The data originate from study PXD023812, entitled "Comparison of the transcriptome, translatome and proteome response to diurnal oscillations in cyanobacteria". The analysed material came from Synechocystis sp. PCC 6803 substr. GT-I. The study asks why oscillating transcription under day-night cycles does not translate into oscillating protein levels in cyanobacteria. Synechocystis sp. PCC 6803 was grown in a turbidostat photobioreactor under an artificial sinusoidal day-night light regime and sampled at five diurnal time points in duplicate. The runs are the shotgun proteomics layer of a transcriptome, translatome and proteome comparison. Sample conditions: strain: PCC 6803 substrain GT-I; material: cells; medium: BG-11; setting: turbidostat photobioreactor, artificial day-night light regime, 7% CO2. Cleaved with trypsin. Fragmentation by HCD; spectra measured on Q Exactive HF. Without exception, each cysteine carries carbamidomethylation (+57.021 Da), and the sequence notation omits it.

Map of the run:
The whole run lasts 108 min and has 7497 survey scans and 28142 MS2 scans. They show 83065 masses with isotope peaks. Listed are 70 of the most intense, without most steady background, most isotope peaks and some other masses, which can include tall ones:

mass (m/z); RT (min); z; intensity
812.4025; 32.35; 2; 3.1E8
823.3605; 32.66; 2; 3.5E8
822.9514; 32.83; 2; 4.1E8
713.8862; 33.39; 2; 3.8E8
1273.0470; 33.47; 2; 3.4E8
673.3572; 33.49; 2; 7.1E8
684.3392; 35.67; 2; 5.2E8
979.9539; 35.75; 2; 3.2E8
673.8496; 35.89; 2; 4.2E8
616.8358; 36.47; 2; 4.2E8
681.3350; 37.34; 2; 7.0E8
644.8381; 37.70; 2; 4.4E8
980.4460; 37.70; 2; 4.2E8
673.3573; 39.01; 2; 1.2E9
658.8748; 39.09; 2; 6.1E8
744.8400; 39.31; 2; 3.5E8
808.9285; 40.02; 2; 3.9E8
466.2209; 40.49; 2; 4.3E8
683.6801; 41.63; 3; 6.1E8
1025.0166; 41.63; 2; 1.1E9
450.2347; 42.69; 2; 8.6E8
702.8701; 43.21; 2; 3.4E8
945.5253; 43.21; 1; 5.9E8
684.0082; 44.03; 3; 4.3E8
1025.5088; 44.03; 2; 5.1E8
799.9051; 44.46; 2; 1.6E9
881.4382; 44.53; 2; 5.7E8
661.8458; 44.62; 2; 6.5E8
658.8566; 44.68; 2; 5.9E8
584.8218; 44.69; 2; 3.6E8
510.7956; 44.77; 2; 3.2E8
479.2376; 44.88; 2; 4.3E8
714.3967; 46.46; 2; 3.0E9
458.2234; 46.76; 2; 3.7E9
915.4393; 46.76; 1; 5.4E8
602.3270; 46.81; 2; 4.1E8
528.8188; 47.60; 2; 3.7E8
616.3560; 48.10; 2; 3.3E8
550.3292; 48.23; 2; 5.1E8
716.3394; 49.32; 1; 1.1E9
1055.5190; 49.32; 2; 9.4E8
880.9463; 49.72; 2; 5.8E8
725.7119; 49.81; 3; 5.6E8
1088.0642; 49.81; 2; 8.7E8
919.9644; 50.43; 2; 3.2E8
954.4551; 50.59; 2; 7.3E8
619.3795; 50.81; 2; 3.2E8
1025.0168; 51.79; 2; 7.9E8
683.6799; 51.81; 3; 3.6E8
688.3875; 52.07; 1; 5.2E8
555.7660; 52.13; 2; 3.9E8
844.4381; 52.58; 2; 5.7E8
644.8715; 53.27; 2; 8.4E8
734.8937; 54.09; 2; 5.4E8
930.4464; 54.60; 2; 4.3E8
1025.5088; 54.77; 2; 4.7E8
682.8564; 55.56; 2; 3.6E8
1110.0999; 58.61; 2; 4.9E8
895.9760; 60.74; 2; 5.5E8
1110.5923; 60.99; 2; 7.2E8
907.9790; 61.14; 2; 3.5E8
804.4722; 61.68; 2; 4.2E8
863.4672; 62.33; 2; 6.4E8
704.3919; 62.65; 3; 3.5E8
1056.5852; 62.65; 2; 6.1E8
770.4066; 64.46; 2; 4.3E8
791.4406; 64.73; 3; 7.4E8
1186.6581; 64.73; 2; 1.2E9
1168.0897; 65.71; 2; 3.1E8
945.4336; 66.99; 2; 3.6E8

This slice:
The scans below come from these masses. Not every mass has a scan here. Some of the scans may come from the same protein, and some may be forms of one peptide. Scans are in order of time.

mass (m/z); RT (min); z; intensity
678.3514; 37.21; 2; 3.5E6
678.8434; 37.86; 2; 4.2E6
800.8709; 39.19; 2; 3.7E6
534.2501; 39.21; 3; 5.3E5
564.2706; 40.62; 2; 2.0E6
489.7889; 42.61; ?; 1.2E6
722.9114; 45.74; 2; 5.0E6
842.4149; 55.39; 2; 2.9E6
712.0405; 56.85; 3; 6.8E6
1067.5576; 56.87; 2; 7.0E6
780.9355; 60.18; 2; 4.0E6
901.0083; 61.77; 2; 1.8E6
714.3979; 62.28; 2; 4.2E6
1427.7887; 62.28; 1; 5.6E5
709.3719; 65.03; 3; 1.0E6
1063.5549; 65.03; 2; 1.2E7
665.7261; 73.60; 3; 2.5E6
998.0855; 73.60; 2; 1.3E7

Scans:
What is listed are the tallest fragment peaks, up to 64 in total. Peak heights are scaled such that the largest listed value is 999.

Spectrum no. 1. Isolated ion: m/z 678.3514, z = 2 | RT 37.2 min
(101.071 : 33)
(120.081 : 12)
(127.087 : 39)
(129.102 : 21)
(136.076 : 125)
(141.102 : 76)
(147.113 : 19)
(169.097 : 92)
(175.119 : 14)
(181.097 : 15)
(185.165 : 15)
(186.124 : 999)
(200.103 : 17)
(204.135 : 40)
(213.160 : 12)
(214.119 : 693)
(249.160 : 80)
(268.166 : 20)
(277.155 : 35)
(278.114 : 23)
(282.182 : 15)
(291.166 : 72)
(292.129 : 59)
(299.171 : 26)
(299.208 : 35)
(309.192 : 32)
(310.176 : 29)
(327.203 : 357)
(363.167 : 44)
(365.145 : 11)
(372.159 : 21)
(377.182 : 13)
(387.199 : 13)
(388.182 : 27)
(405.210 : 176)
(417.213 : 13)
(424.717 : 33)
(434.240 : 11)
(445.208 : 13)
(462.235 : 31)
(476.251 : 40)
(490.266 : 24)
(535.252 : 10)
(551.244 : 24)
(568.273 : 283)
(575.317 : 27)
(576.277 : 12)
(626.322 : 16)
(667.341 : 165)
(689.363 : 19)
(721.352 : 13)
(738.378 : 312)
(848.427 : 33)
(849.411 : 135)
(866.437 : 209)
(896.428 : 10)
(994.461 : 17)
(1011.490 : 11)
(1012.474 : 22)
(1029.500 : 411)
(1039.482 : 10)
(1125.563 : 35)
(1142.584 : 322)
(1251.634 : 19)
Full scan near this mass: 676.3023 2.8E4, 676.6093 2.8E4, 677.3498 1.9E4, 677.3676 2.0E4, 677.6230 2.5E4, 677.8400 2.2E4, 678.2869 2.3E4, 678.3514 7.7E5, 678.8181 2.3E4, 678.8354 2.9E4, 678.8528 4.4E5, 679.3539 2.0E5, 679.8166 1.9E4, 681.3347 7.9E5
Ion assignments: immonium Q = 101.071, y1-H2O+ = 129.102, immonium Y = 136.076, y1+ = 147.113, int(VL-CO) = 185.165, a2+ = 186.124, int(QA) = 200.103, y2+ = 204.135, int(VL) = 213.160, b2+ = 214.119, int(LY-CO) = 249.160, int(LY) = 277.155, int(YN) = 278.114, y3+ = 291.166, int(YQ) = 292.129, int(QAV) = 299.171, a3+ = 299.208, b3-H2O+ = 309.192, b3-NH3+ = 310.176, b3+ = 327.203, int(YQA) = 363.167, int(YNS) = 365.145, int(VYN) = 377.182, y4-H2O+ = 387.199, y4-NH3+ = 388.182, y4+ = 405.210, y8-H2O++ = 424.717, int(YQAV) = 462.235, int(LYQA) = 476.251, b4+ = 490.266, y5-NH3+ = 551.244, y5+ = 568.273, y6+ = 667.341, b6+ = 689.363, y7-NH3+ = 721.352, y7+ = 738.378, y8-H2O+ = 848.427, y8-NH3+ = 849.411, y8+ = 866.437, y9-H2O+ = 1011.490, y9-NH3+ = 1012.474, y9+ = 1029.500, y10-NH3+ = 1125.563, y10+ = 1142.584
Top hit: NVLYQAVYNSGK
Assignment confidence: 0.99

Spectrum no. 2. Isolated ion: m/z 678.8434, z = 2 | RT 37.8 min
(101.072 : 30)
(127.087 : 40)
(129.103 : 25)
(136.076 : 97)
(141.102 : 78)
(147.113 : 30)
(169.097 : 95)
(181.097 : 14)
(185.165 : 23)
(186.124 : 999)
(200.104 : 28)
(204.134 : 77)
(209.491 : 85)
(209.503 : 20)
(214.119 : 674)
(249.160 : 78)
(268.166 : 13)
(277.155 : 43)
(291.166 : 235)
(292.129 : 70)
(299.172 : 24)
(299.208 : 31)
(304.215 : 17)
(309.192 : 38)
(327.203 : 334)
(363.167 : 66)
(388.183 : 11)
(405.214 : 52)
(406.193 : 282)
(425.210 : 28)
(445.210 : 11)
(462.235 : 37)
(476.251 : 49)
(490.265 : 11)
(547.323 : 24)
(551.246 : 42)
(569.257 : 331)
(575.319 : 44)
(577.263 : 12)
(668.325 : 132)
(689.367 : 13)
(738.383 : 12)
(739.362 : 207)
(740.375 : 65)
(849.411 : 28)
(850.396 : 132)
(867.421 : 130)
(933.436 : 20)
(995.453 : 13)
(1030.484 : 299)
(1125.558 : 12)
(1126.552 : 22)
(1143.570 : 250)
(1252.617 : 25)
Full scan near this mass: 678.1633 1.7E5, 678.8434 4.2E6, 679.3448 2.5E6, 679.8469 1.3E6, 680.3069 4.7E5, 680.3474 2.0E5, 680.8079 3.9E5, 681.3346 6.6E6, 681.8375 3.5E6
Against scan 1, the neutral mass is about 0.98 Da heavier. The peaks in common include that scan's b2+, b3+, b4+, b6+, y1+, y2+ and y3+. Shifted by that mass: scan 1's y4+ to 406.193, y5+ to 569.257, y6+ to 668.325, y7+ to 739.362, y8+ to 867.421.
Ion assignments: immonium Q = 101.072, y1-H2O+ = 129.103, immonium Y = 136.076, y1+ = 147.113, a2+ = 186.124, int(QA) = 200.104, y2+ = 204.134, b2+ = 214.119, int(LY-CO) = 249.160, int(LY) = 277.155, y3+ = 291.166, int(YQ) = 292.129, int(QAV) = 299.172, a3+ = 299.208, b3-H2O+ = 309.192, b3+ = 327.203, int(YQA) = 363.167, y4-H2O+ = 388.183, int(LYQ) = 405.214, y4+ = 406.193, y8-H2O++ = 425.210, int(YQAV) = 462.235, int(LYQA) = 476.251, b4+ = 490.265, y5-H2O+ = 551.246, y5+ = 569.257, y6+ = 668.325, b6+ = 689.367, y7+ = 739.362, y8-H2O+ = 849.411, y8-NH3+ = 850.396, y8+ = 867.421, y9+ = 1030.484, y10-H2O+ = 1125.558, y10-NH3+ = 1126.552, y10+ = 1143.570
Top hit: NVLYQAVYN(deam)SGK
Assignment confidence: 0.98

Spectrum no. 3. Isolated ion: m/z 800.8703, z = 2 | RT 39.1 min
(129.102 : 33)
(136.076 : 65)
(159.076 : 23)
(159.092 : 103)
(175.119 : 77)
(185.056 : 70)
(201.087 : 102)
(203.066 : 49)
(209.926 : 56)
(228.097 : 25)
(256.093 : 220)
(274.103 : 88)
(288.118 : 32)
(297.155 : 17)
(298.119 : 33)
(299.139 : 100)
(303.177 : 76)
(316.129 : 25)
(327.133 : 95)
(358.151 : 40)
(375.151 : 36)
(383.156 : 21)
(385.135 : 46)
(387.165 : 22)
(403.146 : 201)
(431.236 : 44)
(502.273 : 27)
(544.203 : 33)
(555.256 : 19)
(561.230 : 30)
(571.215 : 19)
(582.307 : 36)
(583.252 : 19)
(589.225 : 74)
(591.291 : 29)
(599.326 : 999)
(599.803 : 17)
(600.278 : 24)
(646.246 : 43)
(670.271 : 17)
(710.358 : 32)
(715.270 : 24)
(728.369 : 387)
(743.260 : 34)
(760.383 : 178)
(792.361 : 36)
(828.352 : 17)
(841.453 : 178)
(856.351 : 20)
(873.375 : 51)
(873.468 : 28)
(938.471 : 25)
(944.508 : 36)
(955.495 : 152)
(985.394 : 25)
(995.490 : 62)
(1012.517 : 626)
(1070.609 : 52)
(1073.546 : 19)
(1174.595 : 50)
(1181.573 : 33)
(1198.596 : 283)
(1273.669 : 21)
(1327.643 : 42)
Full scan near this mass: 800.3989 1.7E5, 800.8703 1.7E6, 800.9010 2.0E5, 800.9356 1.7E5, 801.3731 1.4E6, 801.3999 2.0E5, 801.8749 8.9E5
Ion assignments: int(SA) = 159.076, immonium W = 159.092, y1+ = 175.119, b2-H2O+ = 185.056, int(AE) = 201.087, b2+ = 203.066, b3-H2O+ = 256.093, b3+ = 274.103, int(SAE) = 288.118, int(PAQ) = 297.155, int(EW-H2O) = 298.119, y2+ = 303.177, int(EW) = 316.129, int(WGN) = 358.151, a4+ = 375.151, b4-H2O+ = 385.135, int(AEW) = 387.165, b4+ = 403.146, y3+ = 431.236, y4+ = 502.273, a5+ = 561.230, b5-H2O+ = 571.215, b5+ = 589.225, y10-NH3++ = 591.291, y5+ = 599.326, y10++ = 599.803, b6+ = 646.246, y6-H2O+ = 710.358, y6+ = 728.369, b7-NH3+ = 743.260, precursor-NH3++ = 792.361, y7+ = 841.453, b8-NH3+ = 856.351, b8+ = 873.375, y8-NH3+ = 938.471, y8+ = 955.495, b9-NH3+ = 985.394, y9-NH3+ = 995.490, y9+ = 1012.517, y10-NH3+ = 1181.573, y10+ = 1198.596, y11+ = 1327.643
Top hit: DSAEWGNLEPAQQR
Assignment confidence: 0.99

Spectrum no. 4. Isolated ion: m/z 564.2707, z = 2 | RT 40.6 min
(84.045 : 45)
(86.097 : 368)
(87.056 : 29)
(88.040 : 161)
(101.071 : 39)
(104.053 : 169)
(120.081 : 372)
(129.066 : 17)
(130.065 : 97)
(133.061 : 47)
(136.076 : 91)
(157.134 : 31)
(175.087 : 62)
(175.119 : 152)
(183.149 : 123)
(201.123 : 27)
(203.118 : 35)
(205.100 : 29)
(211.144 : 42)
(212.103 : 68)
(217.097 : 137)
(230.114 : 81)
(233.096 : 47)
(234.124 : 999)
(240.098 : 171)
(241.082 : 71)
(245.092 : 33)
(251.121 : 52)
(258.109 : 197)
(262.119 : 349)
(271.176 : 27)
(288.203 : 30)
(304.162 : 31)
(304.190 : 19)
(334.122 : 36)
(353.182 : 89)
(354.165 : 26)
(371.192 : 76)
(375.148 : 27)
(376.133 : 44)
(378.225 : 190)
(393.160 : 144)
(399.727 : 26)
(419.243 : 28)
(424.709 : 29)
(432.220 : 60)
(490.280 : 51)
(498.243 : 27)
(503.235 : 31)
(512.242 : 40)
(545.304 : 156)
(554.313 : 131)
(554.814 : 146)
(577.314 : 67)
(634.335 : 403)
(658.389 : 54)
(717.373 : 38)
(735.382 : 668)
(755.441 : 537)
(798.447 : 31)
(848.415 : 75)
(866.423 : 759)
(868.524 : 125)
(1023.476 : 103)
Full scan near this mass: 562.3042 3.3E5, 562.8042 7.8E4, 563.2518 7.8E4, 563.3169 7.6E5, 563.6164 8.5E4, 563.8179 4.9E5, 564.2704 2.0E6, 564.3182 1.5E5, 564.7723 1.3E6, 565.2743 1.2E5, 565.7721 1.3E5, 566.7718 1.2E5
Ion assignments: immonium L/I = 86.097, a1+ = 87.056, immonium M = 104.053, immonium F = 120.081, y1+ = 175.119, int(MT-CO) = 205.100, int(MT) = 233.096, a2+ = 234.124, b2-NH3+ = 245.092, b2+ = 262.119, y2-NH3+ = 271.176, y2+ = 288.203, b3-H2O+ = 375.148, b3-NH3+ = 376.133, b3+ = 393.160, y3+ = 419.243, y8-H2O++ = 424.709, y4+ = 490.280, y9-H2O++ = 498.243, y5+ = 577.314, y6+ = 634.335, y7-H2O+ = 717.373, y7+ = 735.382, y8-H2O+ = 848.415, y8+ = 866.423
Top hit: NFMTGSAMLR
Assignment confidence: 0.99
Likely co-fragmented peptide: QELPILQER/2 at m/z 563.32, with b2+ = 258.109, y2+ = 304.162, b3+ = 371.192, y3+ = 432.220, y4+ = 545.304, y5+ = 658.389, y6+ = 755.441, y7+ = 868.524

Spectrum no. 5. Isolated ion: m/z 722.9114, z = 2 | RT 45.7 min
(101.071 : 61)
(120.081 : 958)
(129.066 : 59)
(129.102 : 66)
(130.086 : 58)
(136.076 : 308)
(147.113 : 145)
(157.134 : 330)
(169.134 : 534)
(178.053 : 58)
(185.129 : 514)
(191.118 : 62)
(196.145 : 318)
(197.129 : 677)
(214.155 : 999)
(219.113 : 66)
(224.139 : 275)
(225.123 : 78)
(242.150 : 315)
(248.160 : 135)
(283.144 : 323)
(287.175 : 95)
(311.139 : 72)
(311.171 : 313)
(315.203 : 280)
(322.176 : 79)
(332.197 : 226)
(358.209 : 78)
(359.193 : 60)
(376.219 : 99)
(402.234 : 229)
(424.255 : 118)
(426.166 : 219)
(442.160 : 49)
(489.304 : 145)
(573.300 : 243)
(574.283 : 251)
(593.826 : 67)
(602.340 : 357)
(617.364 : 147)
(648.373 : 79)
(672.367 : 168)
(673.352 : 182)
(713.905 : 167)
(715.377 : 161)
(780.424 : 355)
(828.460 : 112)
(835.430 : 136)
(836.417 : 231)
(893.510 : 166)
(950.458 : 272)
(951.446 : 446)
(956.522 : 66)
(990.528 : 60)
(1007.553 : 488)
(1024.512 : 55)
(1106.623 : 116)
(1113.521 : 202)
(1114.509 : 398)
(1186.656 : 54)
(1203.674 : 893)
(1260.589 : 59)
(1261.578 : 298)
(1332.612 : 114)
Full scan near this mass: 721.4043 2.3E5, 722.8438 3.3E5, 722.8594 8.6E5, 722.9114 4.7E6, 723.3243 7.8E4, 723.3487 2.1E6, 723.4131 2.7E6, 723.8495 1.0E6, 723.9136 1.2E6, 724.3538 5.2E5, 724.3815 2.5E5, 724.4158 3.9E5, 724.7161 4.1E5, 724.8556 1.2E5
Ion assignments: a1+ = 101.071, y1-H2O+ = 129.102, y1-NH3+ = 130.086, immonium Y = 136.076, y1+ = 147.113, int(PV-CO) = 169.134, int(PV) = 197.129, a2+ = 214.155, b2-H2O+ = 224.139, b2-NH3+ = 225.123, b2+ = 242.150, y2+ = 248.160, int(PVN) = 311.171, b3-NH3+ = 322.176, y3-H2O+ = 358.209, y3-NH3+ = 359.193, y3+ = 376.219, int(LPVN) = 424.255, y4+ = 489.304, y10-NH3++ = 593.826, y10++ = 602.340, y5+ = 617.364, b6-NH3+ = 648.373, precursor-H2O++ = 713.905, int(PVNLYQ) = 715.377, y6+ = 780.424, b7+ = 828.460, y7+ = 893.510, b8+ = 956.522, y8-NH3+ = 990.528, y8+ = 1007.553, y9+ = 1106.623, y10-NH3+ = 1186.656, y10+ = 1203.674
Top hit: QLPVNLYQIQTK
Assignment confidence: 0.99
Likely co-fragmented peptide: LAFYDYVGNSPAK/2 at m/z 722.86, with b2+ = 185.129, y3+ = 315.203, b3+ = 332.197, y4+ = 402.234, y6+ = 573.300, y7+ = 672.367, y8+ = 835.430, y9+ = 950.458, y10+ = 1113.521, y11+ = 1260.589

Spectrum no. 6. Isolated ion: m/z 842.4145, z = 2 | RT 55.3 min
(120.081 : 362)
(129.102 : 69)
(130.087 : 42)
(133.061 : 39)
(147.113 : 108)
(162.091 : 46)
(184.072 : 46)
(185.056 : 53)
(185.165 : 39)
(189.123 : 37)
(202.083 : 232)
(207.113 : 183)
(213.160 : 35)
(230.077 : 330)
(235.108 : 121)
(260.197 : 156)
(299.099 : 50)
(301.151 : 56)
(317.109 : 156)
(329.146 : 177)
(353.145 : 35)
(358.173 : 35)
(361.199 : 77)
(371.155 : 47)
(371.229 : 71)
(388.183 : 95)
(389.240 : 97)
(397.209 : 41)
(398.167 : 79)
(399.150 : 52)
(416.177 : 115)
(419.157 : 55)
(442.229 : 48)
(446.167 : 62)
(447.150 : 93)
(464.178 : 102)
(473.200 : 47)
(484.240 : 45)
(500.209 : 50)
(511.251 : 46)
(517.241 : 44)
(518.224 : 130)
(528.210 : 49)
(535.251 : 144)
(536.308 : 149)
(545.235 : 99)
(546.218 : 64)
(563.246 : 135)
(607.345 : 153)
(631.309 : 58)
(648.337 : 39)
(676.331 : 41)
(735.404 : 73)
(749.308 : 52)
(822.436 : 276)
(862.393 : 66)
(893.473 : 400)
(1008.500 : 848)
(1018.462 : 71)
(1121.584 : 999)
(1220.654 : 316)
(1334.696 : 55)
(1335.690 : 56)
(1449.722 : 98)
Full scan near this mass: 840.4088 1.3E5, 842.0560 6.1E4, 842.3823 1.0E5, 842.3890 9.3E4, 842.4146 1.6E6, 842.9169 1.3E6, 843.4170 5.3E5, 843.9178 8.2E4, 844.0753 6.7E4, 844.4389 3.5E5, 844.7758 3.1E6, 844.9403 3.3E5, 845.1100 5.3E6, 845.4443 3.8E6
Ion assignments: immonium F = 120.081, y1-H2O+ = 129.102, y1-NH3+ = 130.087, y1+ = 147.113, int(VL-CO) = 185.165, int(N(deam)N-CO) = 202.083, a2+ = 207.113, int(VL) = 213.160, int(N(deam)N) = 230.077, b2+ = 235.108, y2+ = 260.197, int(SN(deam)N-H2O) = 299.099, int(SN(deam)N) = 317.109, int(N(deam)NV) = 329.146, int(ASQA) = 358.173, y3-H2O+ = 371.229, y3+ = 389.240, int(SN(deam)NV) = 416.177, int(N(deam)NVL) = 442.229, b4-H2O+ = 446.167, b4-NH3+ = 447.150, b4+ = 464.178, a5+ = 535.251, y4+ = 536.308, b5-H2O+ = 545.235, b5-NH3+ = 546.218, b5+ = 563.246, y5+ = 607.345, a6+ = 648.337, b6+ = 676.331, y6+ = 735.404, y7+ = 822.436, b8+ = 862.393, y8+ = 893.473, y9+ = 1008.500, y10+ = 1121.584, y11+ = 1220.654, y12+ = 1334.696, y12+ M+1 = 1335.690, y13+ = 1449.722
Top hit: FSN(deam)NVLDASQAFELK
Assignment confidence: 0.85
Could also be: FSNN(deam)VLDASQAFELK, probability 0.15
Positional isomers that this scan does not fully resolve.

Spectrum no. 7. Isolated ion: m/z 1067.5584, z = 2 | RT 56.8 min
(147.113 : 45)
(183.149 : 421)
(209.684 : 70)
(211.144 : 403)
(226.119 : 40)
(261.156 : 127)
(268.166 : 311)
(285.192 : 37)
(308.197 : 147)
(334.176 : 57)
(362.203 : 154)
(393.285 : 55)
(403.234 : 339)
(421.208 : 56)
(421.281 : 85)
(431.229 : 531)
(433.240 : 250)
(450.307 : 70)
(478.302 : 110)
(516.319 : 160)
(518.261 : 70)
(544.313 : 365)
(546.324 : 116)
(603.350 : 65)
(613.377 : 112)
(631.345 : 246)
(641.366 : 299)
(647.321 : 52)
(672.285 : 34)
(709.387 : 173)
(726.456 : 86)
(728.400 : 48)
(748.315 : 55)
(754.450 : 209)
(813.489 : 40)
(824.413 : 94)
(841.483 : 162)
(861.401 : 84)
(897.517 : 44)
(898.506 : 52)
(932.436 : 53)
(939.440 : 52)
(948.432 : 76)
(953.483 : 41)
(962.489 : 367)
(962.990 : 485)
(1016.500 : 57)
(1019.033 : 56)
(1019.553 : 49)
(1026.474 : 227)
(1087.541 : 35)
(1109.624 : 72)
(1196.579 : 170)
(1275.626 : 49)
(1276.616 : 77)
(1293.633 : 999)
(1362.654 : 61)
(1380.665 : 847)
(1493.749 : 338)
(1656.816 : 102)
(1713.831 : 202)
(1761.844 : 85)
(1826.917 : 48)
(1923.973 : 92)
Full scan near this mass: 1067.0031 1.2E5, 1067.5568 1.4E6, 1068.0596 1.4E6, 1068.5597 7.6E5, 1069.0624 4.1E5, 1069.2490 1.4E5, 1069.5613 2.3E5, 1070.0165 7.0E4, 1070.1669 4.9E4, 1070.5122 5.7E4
Ion assignments: y1+ = 147.113, a2+ = 183.149, b2+ = 211.144, y2+ = 261.156, int(PLG) = 268.166, b3+ = 308.197, int(LGY) = 334.176, y3+ = 362.203, a4+ = 393.285, int(GYIS) = 421.208, b4+ = 421.281, int(PLGY) = 431.229, y4+ = 433.240, a5+ = 450.307, b5+ = 478.302, int(PLGYI) = 544.313, y5+ = 546.324, int(PLGYIS) = 631.345, b6+ = 641.366, y12++ = 647.321, y6+ = 709.387, a7+ = 726.456, b7+ = 754.450, a8+ = 813.489, y7+ = 824.413, b8+ = 841.483, y8+ = 939.440, y18-H2O++ = 953.483, y18++ = 962.489, y18++ M+1 = 962.990, y19++ = 1019.033, y9+ = 1026.474, y11+ = 1196.579, y12-H2O+ = 1275.626, y12-NH3+ = 1276.616, y12+ = 1293.633, y13-H2O+ = 1362.654, y13+ = 1380.665, y14+ = 1493.749, y15+ = 1656.816, y16+ = 1713.831, y17+ = 1826.917, y18+ = 1923.973
Top hit: PLPLGYISPGISDDYIATNK
Assignment confidence: 0.99

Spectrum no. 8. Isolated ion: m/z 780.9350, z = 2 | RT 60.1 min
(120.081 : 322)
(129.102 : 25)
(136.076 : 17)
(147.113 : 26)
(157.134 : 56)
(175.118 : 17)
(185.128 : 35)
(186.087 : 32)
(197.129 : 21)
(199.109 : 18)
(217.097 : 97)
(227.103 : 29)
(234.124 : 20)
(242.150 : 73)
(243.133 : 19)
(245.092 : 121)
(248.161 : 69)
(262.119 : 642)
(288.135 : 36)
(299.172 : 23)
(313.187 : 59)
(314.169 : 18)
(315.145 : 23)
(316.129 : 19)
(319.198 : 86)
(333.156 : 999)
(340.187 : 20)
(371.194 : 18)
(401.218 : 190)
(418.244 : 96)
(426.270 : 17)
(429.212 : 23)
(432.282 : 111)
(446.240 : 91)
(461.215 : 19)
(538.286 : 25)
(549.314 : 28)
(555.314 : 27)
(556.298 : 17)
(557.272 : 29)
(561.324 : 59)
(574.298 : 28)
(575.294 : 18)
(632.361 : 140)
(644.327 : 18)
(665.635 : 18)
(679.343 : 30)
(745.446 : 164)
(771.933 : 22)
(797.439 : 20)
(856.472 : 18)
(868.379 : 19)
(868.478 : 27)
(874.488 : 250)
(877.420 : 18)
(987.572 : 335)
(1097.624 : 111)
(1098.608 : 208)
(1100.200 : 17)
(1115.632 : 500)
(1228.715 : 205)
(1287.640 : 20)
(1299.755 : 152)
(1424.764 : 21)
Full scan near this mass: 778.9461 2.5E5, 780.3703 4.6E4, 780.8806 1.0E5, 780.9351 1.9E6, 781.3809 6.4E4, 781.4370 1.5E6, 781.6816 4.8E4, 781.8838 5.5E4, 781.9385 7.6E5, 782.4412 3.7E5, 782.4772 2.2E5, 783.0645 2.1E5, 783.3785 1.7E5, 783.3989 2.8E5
Ion assignments: immonium F = 120.081, y1-H2O+ = 129.102, y1+ = 147.113, int(AI-CO) = 157.134, int(AI) = 185.128, int(NA) = 186.087, a2+ = 234.124, int(IQ) = 242.150, int(LE) = 243.133, b2-NH3+ = 245.092, y2+ = 248.161, b2+ = 262.119, int(NAI) = 299.172, int(AIQ) = 313.187, int(ELA) = 314.169, b3-H2O+ = 315.145, b3-NH3+ = 316.129, y3+ = 319.198, b3+ = 333.156, int(QLE) = 371.194, a4+ = 418.244, int(AIQL) = 426.270, b4-NH3+ = 429.212, y4+ = 432.282, b4+ = 446.240, y10-H2O++ = 549.314, b5-NH3+ = 557.272, y5+ = 561.324, b5+ = 574.298, y6+ = 632.361, y7+ = 745.446, precursor-H2O++ = 771.933, y8-H2O+ = 856.472, y8+ = 874.488, y9+ = 987.572, y10-H2O+ = 1097.624, y10-NH3+ = 1098.608, y10+ = 1115.632, y11+ = 1228.715, y12+ = 1299.755
Top hit: FNAIQLELAELATK
Assignment confidence: 0.99

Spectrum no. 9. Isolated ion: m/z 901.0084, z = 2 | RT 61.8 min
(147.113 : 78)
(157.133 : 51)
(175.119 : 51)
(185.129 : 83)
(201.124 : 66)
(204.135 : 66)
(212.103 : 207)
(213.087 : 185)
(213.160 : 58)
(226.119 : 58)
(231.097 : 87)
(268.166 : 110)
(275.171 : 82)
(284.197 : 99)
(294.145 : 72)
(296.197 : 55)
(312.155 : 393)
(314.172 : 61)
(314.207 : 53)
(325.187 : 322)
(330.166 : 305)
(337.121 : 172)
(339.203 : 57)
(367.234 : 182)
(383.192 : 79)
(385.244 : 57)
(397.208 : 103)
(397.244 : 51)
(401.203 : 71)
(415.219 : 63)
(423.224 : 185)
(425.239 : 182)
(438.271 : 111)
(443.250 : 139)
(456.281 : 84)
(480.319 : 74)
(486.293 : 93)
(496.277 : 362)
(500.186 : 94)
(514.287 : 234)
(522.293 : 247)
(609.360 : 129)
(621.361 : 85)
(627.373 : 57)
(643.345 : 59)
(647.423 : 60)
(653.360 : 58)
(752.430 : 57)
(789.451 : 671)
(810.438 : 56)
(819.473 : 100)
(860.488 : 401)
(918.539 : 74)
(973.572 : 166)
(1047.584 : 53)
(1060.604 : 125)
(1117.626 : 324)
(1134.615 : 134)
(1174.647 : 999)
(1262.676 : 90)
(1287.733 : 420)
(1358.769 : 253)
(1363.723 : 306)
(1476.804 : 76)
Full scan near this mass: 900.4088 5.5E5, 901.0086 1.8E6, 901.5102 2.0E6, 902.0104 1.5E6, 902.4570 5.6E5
Ion assignments: y1+ = 147.113, int(LA-CO) = 157.133, int(LA) = 185.129, int(TV) = 201.124, b2-H2O+ = 213.087, int(VL) = 213.160, b2+ = 231.097, int(PAV) = 268.166, int(VLA) = 284.197, int(TVL-H2O) = 296.197, b3-H2O+ = 312.155, int(TVL) = 314.207, b3+ = 330.166, int(APAV) = 339.203, int(PAVV) = 367.234, int(TVLA) = 385.244, y3+ = 423.224, b4-H2O+ = 425.239, b4+ = 443.250, a5+ = 486.293, b5-H2O+ = 496.277, b5+ = 514.287, y4+ = 522.293, b6-H2O+ = 609.360, y5+ = 621.361, b6+ = 627.373, int(PAVVFE) = 643.345, y7+ = 789.451, b9-H2O+ = 810.438, y8+ = 860.488, y9+ = 973.572, y10+ = 1060.604, y11+ = 1117.626, y12+ = 1174.647, y13+ = 1287.733, y14+ = 1358.769
Top hit: ETVLALGGSLAPAVVFEK
Assignment confidence: 0.99

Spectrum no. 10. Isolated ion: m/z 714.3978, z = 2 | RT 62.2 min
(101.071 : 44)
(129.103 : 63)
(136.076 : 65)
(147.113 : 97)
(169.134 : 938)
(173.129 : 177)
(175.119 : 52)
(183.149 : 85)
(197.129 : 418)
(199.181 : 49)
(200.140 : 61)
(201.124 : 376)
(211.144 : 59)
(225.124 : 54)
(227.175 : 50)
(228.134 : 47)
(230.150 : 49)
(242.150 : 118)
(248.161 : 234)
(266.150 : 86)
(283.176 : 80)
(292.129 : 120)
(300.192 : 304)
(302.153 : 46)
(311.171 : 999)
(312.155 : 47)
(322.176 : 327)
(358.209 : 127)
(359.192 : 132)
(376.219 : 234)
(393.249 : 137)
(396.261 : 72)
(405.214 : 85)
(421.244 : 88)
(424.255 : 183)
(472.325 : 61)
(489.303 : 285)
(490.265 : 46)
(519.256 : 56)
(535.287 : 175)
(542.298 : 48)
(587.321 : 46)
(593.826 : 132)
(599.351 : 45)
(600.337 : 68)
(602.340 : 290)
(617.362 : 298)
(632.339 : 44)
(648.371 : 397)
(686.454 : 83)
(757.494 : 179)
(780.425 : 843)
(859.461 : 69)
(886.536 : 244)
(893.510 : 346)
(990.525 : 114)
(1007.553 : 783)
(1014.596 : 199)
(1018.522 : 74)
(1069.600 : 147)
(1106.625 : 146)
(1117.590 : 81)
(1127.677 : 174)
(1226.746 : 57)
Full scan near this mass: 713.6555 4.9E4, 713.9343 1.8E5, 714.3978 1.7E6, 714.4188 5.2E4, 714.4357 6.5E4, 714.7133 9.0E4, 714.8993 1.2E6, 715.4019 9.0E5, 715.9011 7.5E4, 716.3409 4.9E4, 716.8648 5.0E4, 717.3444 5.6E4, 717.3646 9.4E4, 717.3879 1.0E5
Relative to scan 5, this peptide measures about 17.03 Da lighter. Shared peaks include scan 5's y3+, y4+, y5+, y6+, y7+, y8+, y9+ and y10++. Shifted by that mass: that scan's b2+ to 225.124.
Ion assignments: immonium Q = 101.071, y1-H2O+ = 129.103, immonium Y = 136.076, y1+ = 147.113, int(LP-CO) = 183.149, a2+ = 197.129, int(NL-CO) = 200.140, int(LP) = 211.144, b2+ = 225.124, int(NL) = 228.134, y2-H2O+ = 230.150, int(QI) = 242.150, y2+ = 248.161, int(YQ) = 292.129, int(PVN) = 311.171, b3+ = 322.176, y3-H2O+ = 358.209, y3-NH3+ = 359.192, y3+ = 376.219, a4+ = 393.249, int(LYQ) = 405.214, b4+ = 421.244, int(LPVN) = 424.255, y4+ = 489.303, int(VNLY) = 490.265, int(NLYQ) = 519.256, b5+ = 535.287, int(PVNLY) = 587.321, y10-NH3++ = 593.826, y5-H2O+ = 599.351, y5-NH3+ = 600.337, y10++ = 602.340, y5+ = 617.362, b6+ = 648.371, y6+ = 780.425, y7+ = 893.510, y8-NH3+ = 990.525, y8+ = 1007.553, y9+ = 1106.625
Top hit: (pyro)-QLPVNLYQIQTK
Assignment confidence: 0.99
Likely co-fragmented peptide: SLVLQEATLALLR/2 at m/z 713.93, with y1+ = 175.119, b2+ = 201.124, b3+ = 300.192, y4+ = 472.325, y6+ = 686.454, y7+ = 757.494, y8+ = 886.536, y9+ = 1014.596, y10+ = 1127.677, y11+ = 1226.746

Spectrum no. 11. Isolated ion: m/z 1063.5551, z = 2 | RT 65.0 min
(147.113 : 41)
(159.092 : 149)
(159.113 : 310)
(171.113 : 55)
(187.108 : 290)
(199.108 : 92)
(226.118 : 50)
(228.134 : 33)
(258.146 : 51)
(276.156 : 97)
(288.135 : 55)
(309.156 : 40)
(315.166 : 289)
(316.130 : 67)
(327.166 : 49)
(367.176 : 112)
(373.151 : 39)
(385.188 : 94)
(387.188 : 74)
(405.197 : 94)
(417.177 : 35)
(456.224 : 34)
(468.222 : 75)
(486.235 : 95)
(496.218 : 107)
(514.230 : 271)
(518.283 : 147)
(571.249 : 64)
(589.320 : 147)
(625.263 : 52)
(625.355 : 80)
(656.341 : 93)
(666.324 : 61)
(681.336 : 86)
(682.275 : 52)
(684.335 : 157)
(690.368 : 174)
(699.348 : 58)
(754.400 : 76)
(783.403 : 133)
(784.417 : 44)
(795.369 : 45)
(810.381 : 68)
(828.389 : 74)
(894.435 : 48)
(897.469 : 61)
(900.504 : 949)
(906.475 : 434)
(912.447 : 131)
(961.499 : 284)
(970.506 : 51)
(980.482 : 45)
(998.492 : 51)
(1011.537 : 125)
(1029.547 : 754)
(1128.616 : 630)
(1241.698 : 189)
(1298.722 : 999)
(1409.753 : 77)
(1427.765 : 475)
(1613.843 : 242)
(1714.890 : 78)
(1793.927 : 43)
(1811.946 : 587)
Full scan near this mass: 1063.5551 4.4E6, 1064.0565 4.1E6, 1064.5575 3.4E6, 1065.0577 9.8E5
Ion assignments: y1+ = 147.113, immonium W = 159.092, a2+ = 159.113, int(GL) = 171.113, b2+ = 187.108, int(PT) = 199.108, int(QP) = 226.118, int(VQ) = 228.134, y2-H2O+ = 258.146, y2+ = 276.156, int(TW) = 288.135, int(QPT-H2O) = 309.156, b3+ = 315.166, int(WE) = 316.130, int(QPT) = 327.166, int(PTW-H2O) = 367.176, int(WEG) = 373.151, int(PTW) = 385.188, y3-H2O+ = 387.188, y3+ = 405.197, int(TWE) = 417.177, int(WEGL) = 486.235, int(PTWE) = 514.230, y4+ = 518.283, int(PTWEG) = 571.249, y5+ = 589.320, int(PLTALE) = 625.355, b6-H2O+ = 681.336, int(PTWEGL) = 684.335, y6+ = 690.368, b6+ = 699.348, b7-H2O+ = 810.381, b7+ = 828.389, y16-H2O++ = 897.469, y8+ = 900.504, y16++ = 906.475, y17-H2O++ = 961.499, y17++ = 970.506, b9-H2O+ = 980.482, b9+ = 998.492, y9-H2O+ = 1011.537, y9+ = 1029.547, y10+ = 1128.616, y11+ = 1241.698, y12+ = 1298.722, y13-H2O+ = 1409.753, y13+ = 1427.765, y14+ = 1613.843, y15+ = 1714.890, y16-H2O+ = 1793.927, y16+ = 1811.946
Top hit: SVQPTWEGLVEPLTALEEK
Assignment confidence: 0.99

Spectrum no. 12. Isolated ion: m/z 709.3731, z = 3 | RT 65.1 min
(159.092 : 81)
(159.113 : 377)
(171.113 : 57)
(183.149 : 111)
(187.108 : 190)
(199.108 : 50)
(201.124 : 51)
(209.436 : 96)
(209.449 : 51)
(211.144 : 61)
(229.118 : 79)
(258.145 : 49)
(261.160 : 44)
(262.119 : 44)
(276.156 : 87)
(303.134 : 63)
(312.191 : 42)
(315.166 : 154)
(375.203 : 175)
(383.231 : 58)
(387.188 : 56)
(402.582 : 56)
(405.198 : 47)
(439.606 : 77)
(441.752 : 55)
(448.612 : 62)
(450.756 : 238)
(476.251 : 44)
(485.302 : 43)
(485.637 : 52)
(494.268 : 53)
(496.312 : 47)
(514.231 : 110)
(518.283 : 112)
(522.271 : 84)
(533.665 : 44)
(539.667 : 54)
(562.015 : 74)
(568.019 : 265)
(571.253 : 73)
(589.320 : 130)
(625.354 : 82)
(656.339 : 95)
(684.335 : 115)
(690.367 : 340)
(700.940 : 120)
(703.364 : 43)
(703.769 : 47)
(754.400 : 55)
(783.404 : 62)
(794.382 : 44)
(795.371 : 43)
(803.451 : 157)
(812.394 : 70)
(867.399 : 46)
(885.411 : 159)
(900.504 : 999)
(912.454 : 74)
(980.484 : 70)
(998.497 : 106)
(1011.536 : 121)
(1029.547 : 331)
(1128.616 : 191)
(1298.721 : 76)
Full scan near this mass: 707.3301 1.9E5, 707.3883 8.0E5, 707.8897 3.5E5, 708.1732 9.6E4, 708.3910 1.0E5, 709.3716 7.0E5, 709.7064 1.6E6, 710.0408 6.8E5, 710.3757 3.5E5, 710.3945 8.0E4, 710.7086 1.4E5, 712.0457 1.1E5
Same neutral mass as scan 11, at another charge and at about the same time. Shared peaks include scan 11's y3+, y4+, y5+, y6+, y8+, y9+, y10+ and y12+.
Ion assignments: immonium W = 159.092, a2+ = 159.113, int(GL) = 171.113, int(PL-CO) = 183.149, b2+ = 187.108, int(PT) = 199.108, int(VE-CO) = 201.124, int(PL) = 211.144, int(VE) = 229.118, y2-H2O+ = 258.145, y2+ = 276.156, int(PLT) = 312.191, b3+ = 315.166, int(PLTA) = 383.231, y3-H2O+ = 387.188, y3+ = 405.198, y8-H2O++ = 441.752, y8++ = 450.756, int(PLTAL) = 496.312, int(PTWE) = 514.231, y4+ = 518.283, int(PTWEG) = 571.253, y5+ = 589.320, int(PLTALE) = 625.354, int(PTWEGL) = 684.335, y6+ = 690.367, precursor-H2O+++ = 703.364, y7+ = 803.451, b8-H2O+ = 867.399, b8+ = 885.411, y8+ = 900.504, b9-H2O+ = 980.484, b9+ = 998.497, y9-H2O+ = 1011.536, y9+ = 1029.547, y10+ = 1128.616, y12+ = 1298.721
Top hit: SVQPTWEGLVEPLTALEEK
Assignment confidence: 0.99

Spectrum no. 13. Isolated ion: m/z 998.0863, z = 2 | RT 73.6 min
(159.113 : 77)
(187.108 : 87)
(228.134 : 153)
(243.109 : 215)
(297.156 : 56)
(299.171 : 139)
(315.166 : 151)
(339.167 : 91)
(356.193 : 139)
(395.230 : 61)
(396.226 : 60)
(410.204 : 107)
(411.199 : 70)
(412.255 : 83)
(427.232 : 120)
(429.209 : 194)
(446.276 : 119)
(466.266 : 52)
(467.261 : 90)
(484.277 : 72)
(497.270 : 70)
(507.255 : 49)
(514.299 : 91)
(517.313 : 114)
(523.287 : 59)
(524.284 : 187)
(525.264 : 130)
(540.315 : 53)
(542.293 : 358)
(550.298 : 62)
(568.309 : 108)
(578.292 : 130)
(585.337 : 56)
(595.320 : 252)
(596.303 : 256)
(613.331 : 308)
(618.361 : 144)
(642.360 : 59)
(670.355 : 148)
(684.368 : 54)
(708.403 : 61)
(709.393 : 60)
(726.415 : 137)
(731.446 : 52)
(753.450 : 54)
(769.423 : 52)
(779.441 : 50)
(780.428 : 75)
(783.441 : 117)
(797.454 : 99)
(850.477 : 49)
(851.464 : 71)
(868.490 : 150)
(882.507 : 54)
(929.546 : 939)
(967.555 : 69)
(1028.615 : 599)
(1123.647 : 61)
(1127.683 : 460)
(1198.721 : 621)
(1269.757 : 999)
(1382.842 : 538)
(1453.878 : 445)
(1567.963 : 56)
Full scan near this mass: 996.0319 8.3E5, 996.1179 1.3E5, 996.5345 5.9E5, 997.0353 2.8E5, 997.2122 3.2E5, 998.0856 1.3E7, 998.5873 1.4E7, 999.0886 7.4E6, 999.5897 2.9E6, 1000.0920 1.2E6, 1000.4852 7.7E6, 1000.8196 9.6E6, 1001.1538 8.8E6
Ion assignments: a2+ = 159.113, b2+ = 187.108, int(VQ) = 228.134, int(QN) = 243.109, b3-H2O+ = 297.156, int(NLA) = 299.171, b3+ = 315.166, int(QNL) = 356.193, b4-H2O+ = 411.199, int(NLAI) = 412.255, int(QNLA) = 427.232, b4+ = 429.209, y3+ = 446.276, int(PTLTA) = 484.277, a5+ = 514.299, y4+ = 517.313, b5-H2O+ = 524.284, b5-NH3+ = 525.264, b5+ = 542.293, a6+ = 585.337, b6-H2O+ = 595.320, b6-NH3+ = 596.303, b6+ = 613.331, y5+ = 618.361, int(PTLTAW) = 670.355, b7-H2O+ = 708.403, b7-NH3+ = 709.393, b7+ = 726.415, y6+ = 731.446, b8-H2O+ = 779.441, b8-NH3+ = 780.428, b8+ = 797.454, b9-H2O+ = 850.477, b9-NH3+ = 851.464, b9+ = 868.490, y8+ = 929.546, b10+ = 967.555, y9+ = 1028.615, y10+ = 1127.683, y11+ = 1198.721, y12+ = 1269.757, y13+ = 1382.842, y14+ = 1453.878
Top hit: SVQNLAIAAVVPTLTAWIK
Assignment confidence: 0.99

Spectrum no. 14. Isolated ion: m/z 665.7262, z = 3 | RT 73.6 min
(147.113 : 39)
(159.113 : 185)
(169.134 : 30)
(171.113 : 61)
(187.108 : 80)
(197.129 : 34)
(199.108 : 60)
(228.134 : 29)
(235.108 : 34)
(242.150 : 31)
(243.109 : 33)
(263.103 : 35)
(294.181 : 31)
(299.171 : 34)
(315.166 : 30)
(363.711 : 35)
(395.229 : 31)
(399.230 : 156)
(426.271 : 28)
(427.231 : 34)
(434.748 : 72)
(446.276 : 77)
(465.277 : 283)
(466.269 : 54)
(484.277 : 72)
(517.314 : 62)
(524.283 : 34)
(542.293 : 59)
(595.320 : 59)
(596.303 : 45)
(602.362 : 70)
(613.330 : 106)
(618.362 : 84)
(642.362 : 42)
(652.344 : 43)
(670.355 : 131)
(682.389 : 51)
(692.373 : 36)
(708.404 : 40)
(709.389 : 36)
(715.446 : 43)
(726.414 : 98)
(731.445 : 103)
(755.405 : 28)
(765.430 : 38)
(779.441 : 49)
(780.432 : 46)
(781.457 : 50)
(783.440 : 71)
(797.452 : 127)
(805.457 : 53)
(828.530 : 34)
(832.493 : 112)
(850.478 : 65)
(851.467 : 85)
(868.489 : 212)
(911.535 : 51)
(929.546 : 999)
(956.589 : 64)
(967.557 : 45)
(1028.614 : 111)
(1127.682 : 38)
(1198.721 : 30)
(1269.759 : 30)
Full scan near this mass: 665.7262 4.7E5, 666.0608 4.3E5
Same neutral mass as scan 13, in a different charge state and at about the same time. The peaks in common include that scan's y4+, y5+, y6+, y8+, y9+, y10+, y11+ and y12+.
Ion assignments: y1+ = 147.113, a2+ = 159.113, int(VP-CO) = 169.134, int(AV) = 171.113, b2+ = 187.108, int(VP) = 197.129, int(PT) = 199.108, int(VQ) = 228.134, int(AAV) = 242.150, int(QN) = 243.109, int(NLA) = 299.171, b3+ = 315.166, int(QNLA) = 427.231, y3+ = 446.276, y8++ = 465.277, int(PTLTA) = 484.277, y4+ = 517.314, b5-H2O+ = 524.283, b5+ = 542.293, b6-H2O+ = 595.320, b6-NH3+ = 596.303, b6+ = 613.330, y5+ = 618.362, int(PTLTAW) = 670.355, b7-H2O+ = 708.404, b7-NH3+ = 709.389, b7+ = 726.414, y6+ = 731.445, b8-H2O+ = 779.441, b8-NH3+ = 780.432, b8+ = 797.452, y7+ = 832.493, b9-H2O+ = 850.478, b9-NH3+ = 851.467, b9+ = 868.489, y8-H2O+ = 911.535, y8+ = 929.546, b10+ = 967.557, y9+ = 1028.614, y10+ = 1127.682, y11+ = 1198.721, y12+ = 1269.759
Top hit: SVQNLAIAAVVPTLTAWIK
Assignment confidence: 0.99

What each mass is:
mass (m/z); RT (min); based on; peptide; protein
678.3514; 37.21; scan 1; NVLYQAVYNSGK; proS
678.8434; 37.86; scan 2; NVLYQAVYN(deam)SGK; proS
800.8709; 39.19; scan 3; DSAEWGNLEPAQQR; prlC
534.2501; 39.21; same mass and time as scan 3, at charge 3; DSAEWGNLEPAQQR; prlC
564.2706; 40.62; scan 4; NFMTGSAMLR; prlC
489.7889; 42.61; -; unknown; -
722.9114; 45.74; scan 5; QLPVNLYQIQTK; proS
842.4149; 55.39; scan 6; FSN(deam)NVLDASQAFELK (site uncertain); prlC
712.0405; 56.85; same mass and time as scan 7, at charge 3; PLPLGYISPGISDDYIATNK; proS
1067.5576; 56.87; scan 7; PLPLGYISPGISDDYIATNK; proS
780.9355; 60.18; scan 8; FNAIQLELAELATK; prlC
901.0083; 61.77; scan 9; ETVLALGGSLAPAVVFEK; prlC
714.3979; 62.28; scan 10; (pyro)-QLPVNLYQIQTK; proS
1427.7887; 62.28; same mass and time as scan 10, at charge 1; (pyro)-QLPVNLYQIQTK; proS
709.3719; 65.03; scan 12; SVQPTWEGLVEPLTALEEK; prlC
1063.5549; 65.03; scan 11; SVQPTWEGLVEPLTALEEK; prlC
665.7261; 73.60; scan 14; SVQNLAIAAVVPTLTAWIK; proS
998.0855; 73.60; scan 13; SVQNLAIAAVVPTLTAWIK; proS

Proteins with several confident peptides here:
- Scans 1, 2, 5, 7, 10, 13 and 14: 4 peptides of Proline--tRNA ligase (proS, P73942). These scans cover residues 130-141, 282-293, 346-365 and 579-597 of its 603 residues.
- Scans 3, 4, 6, 8, 9, 11 and 12: 6 peptides of oligopeptidase A (prlC, P74571). These scans cover residues 67-85, 138-151, 175-203, 567-576 and 674-691 of its 713 residues.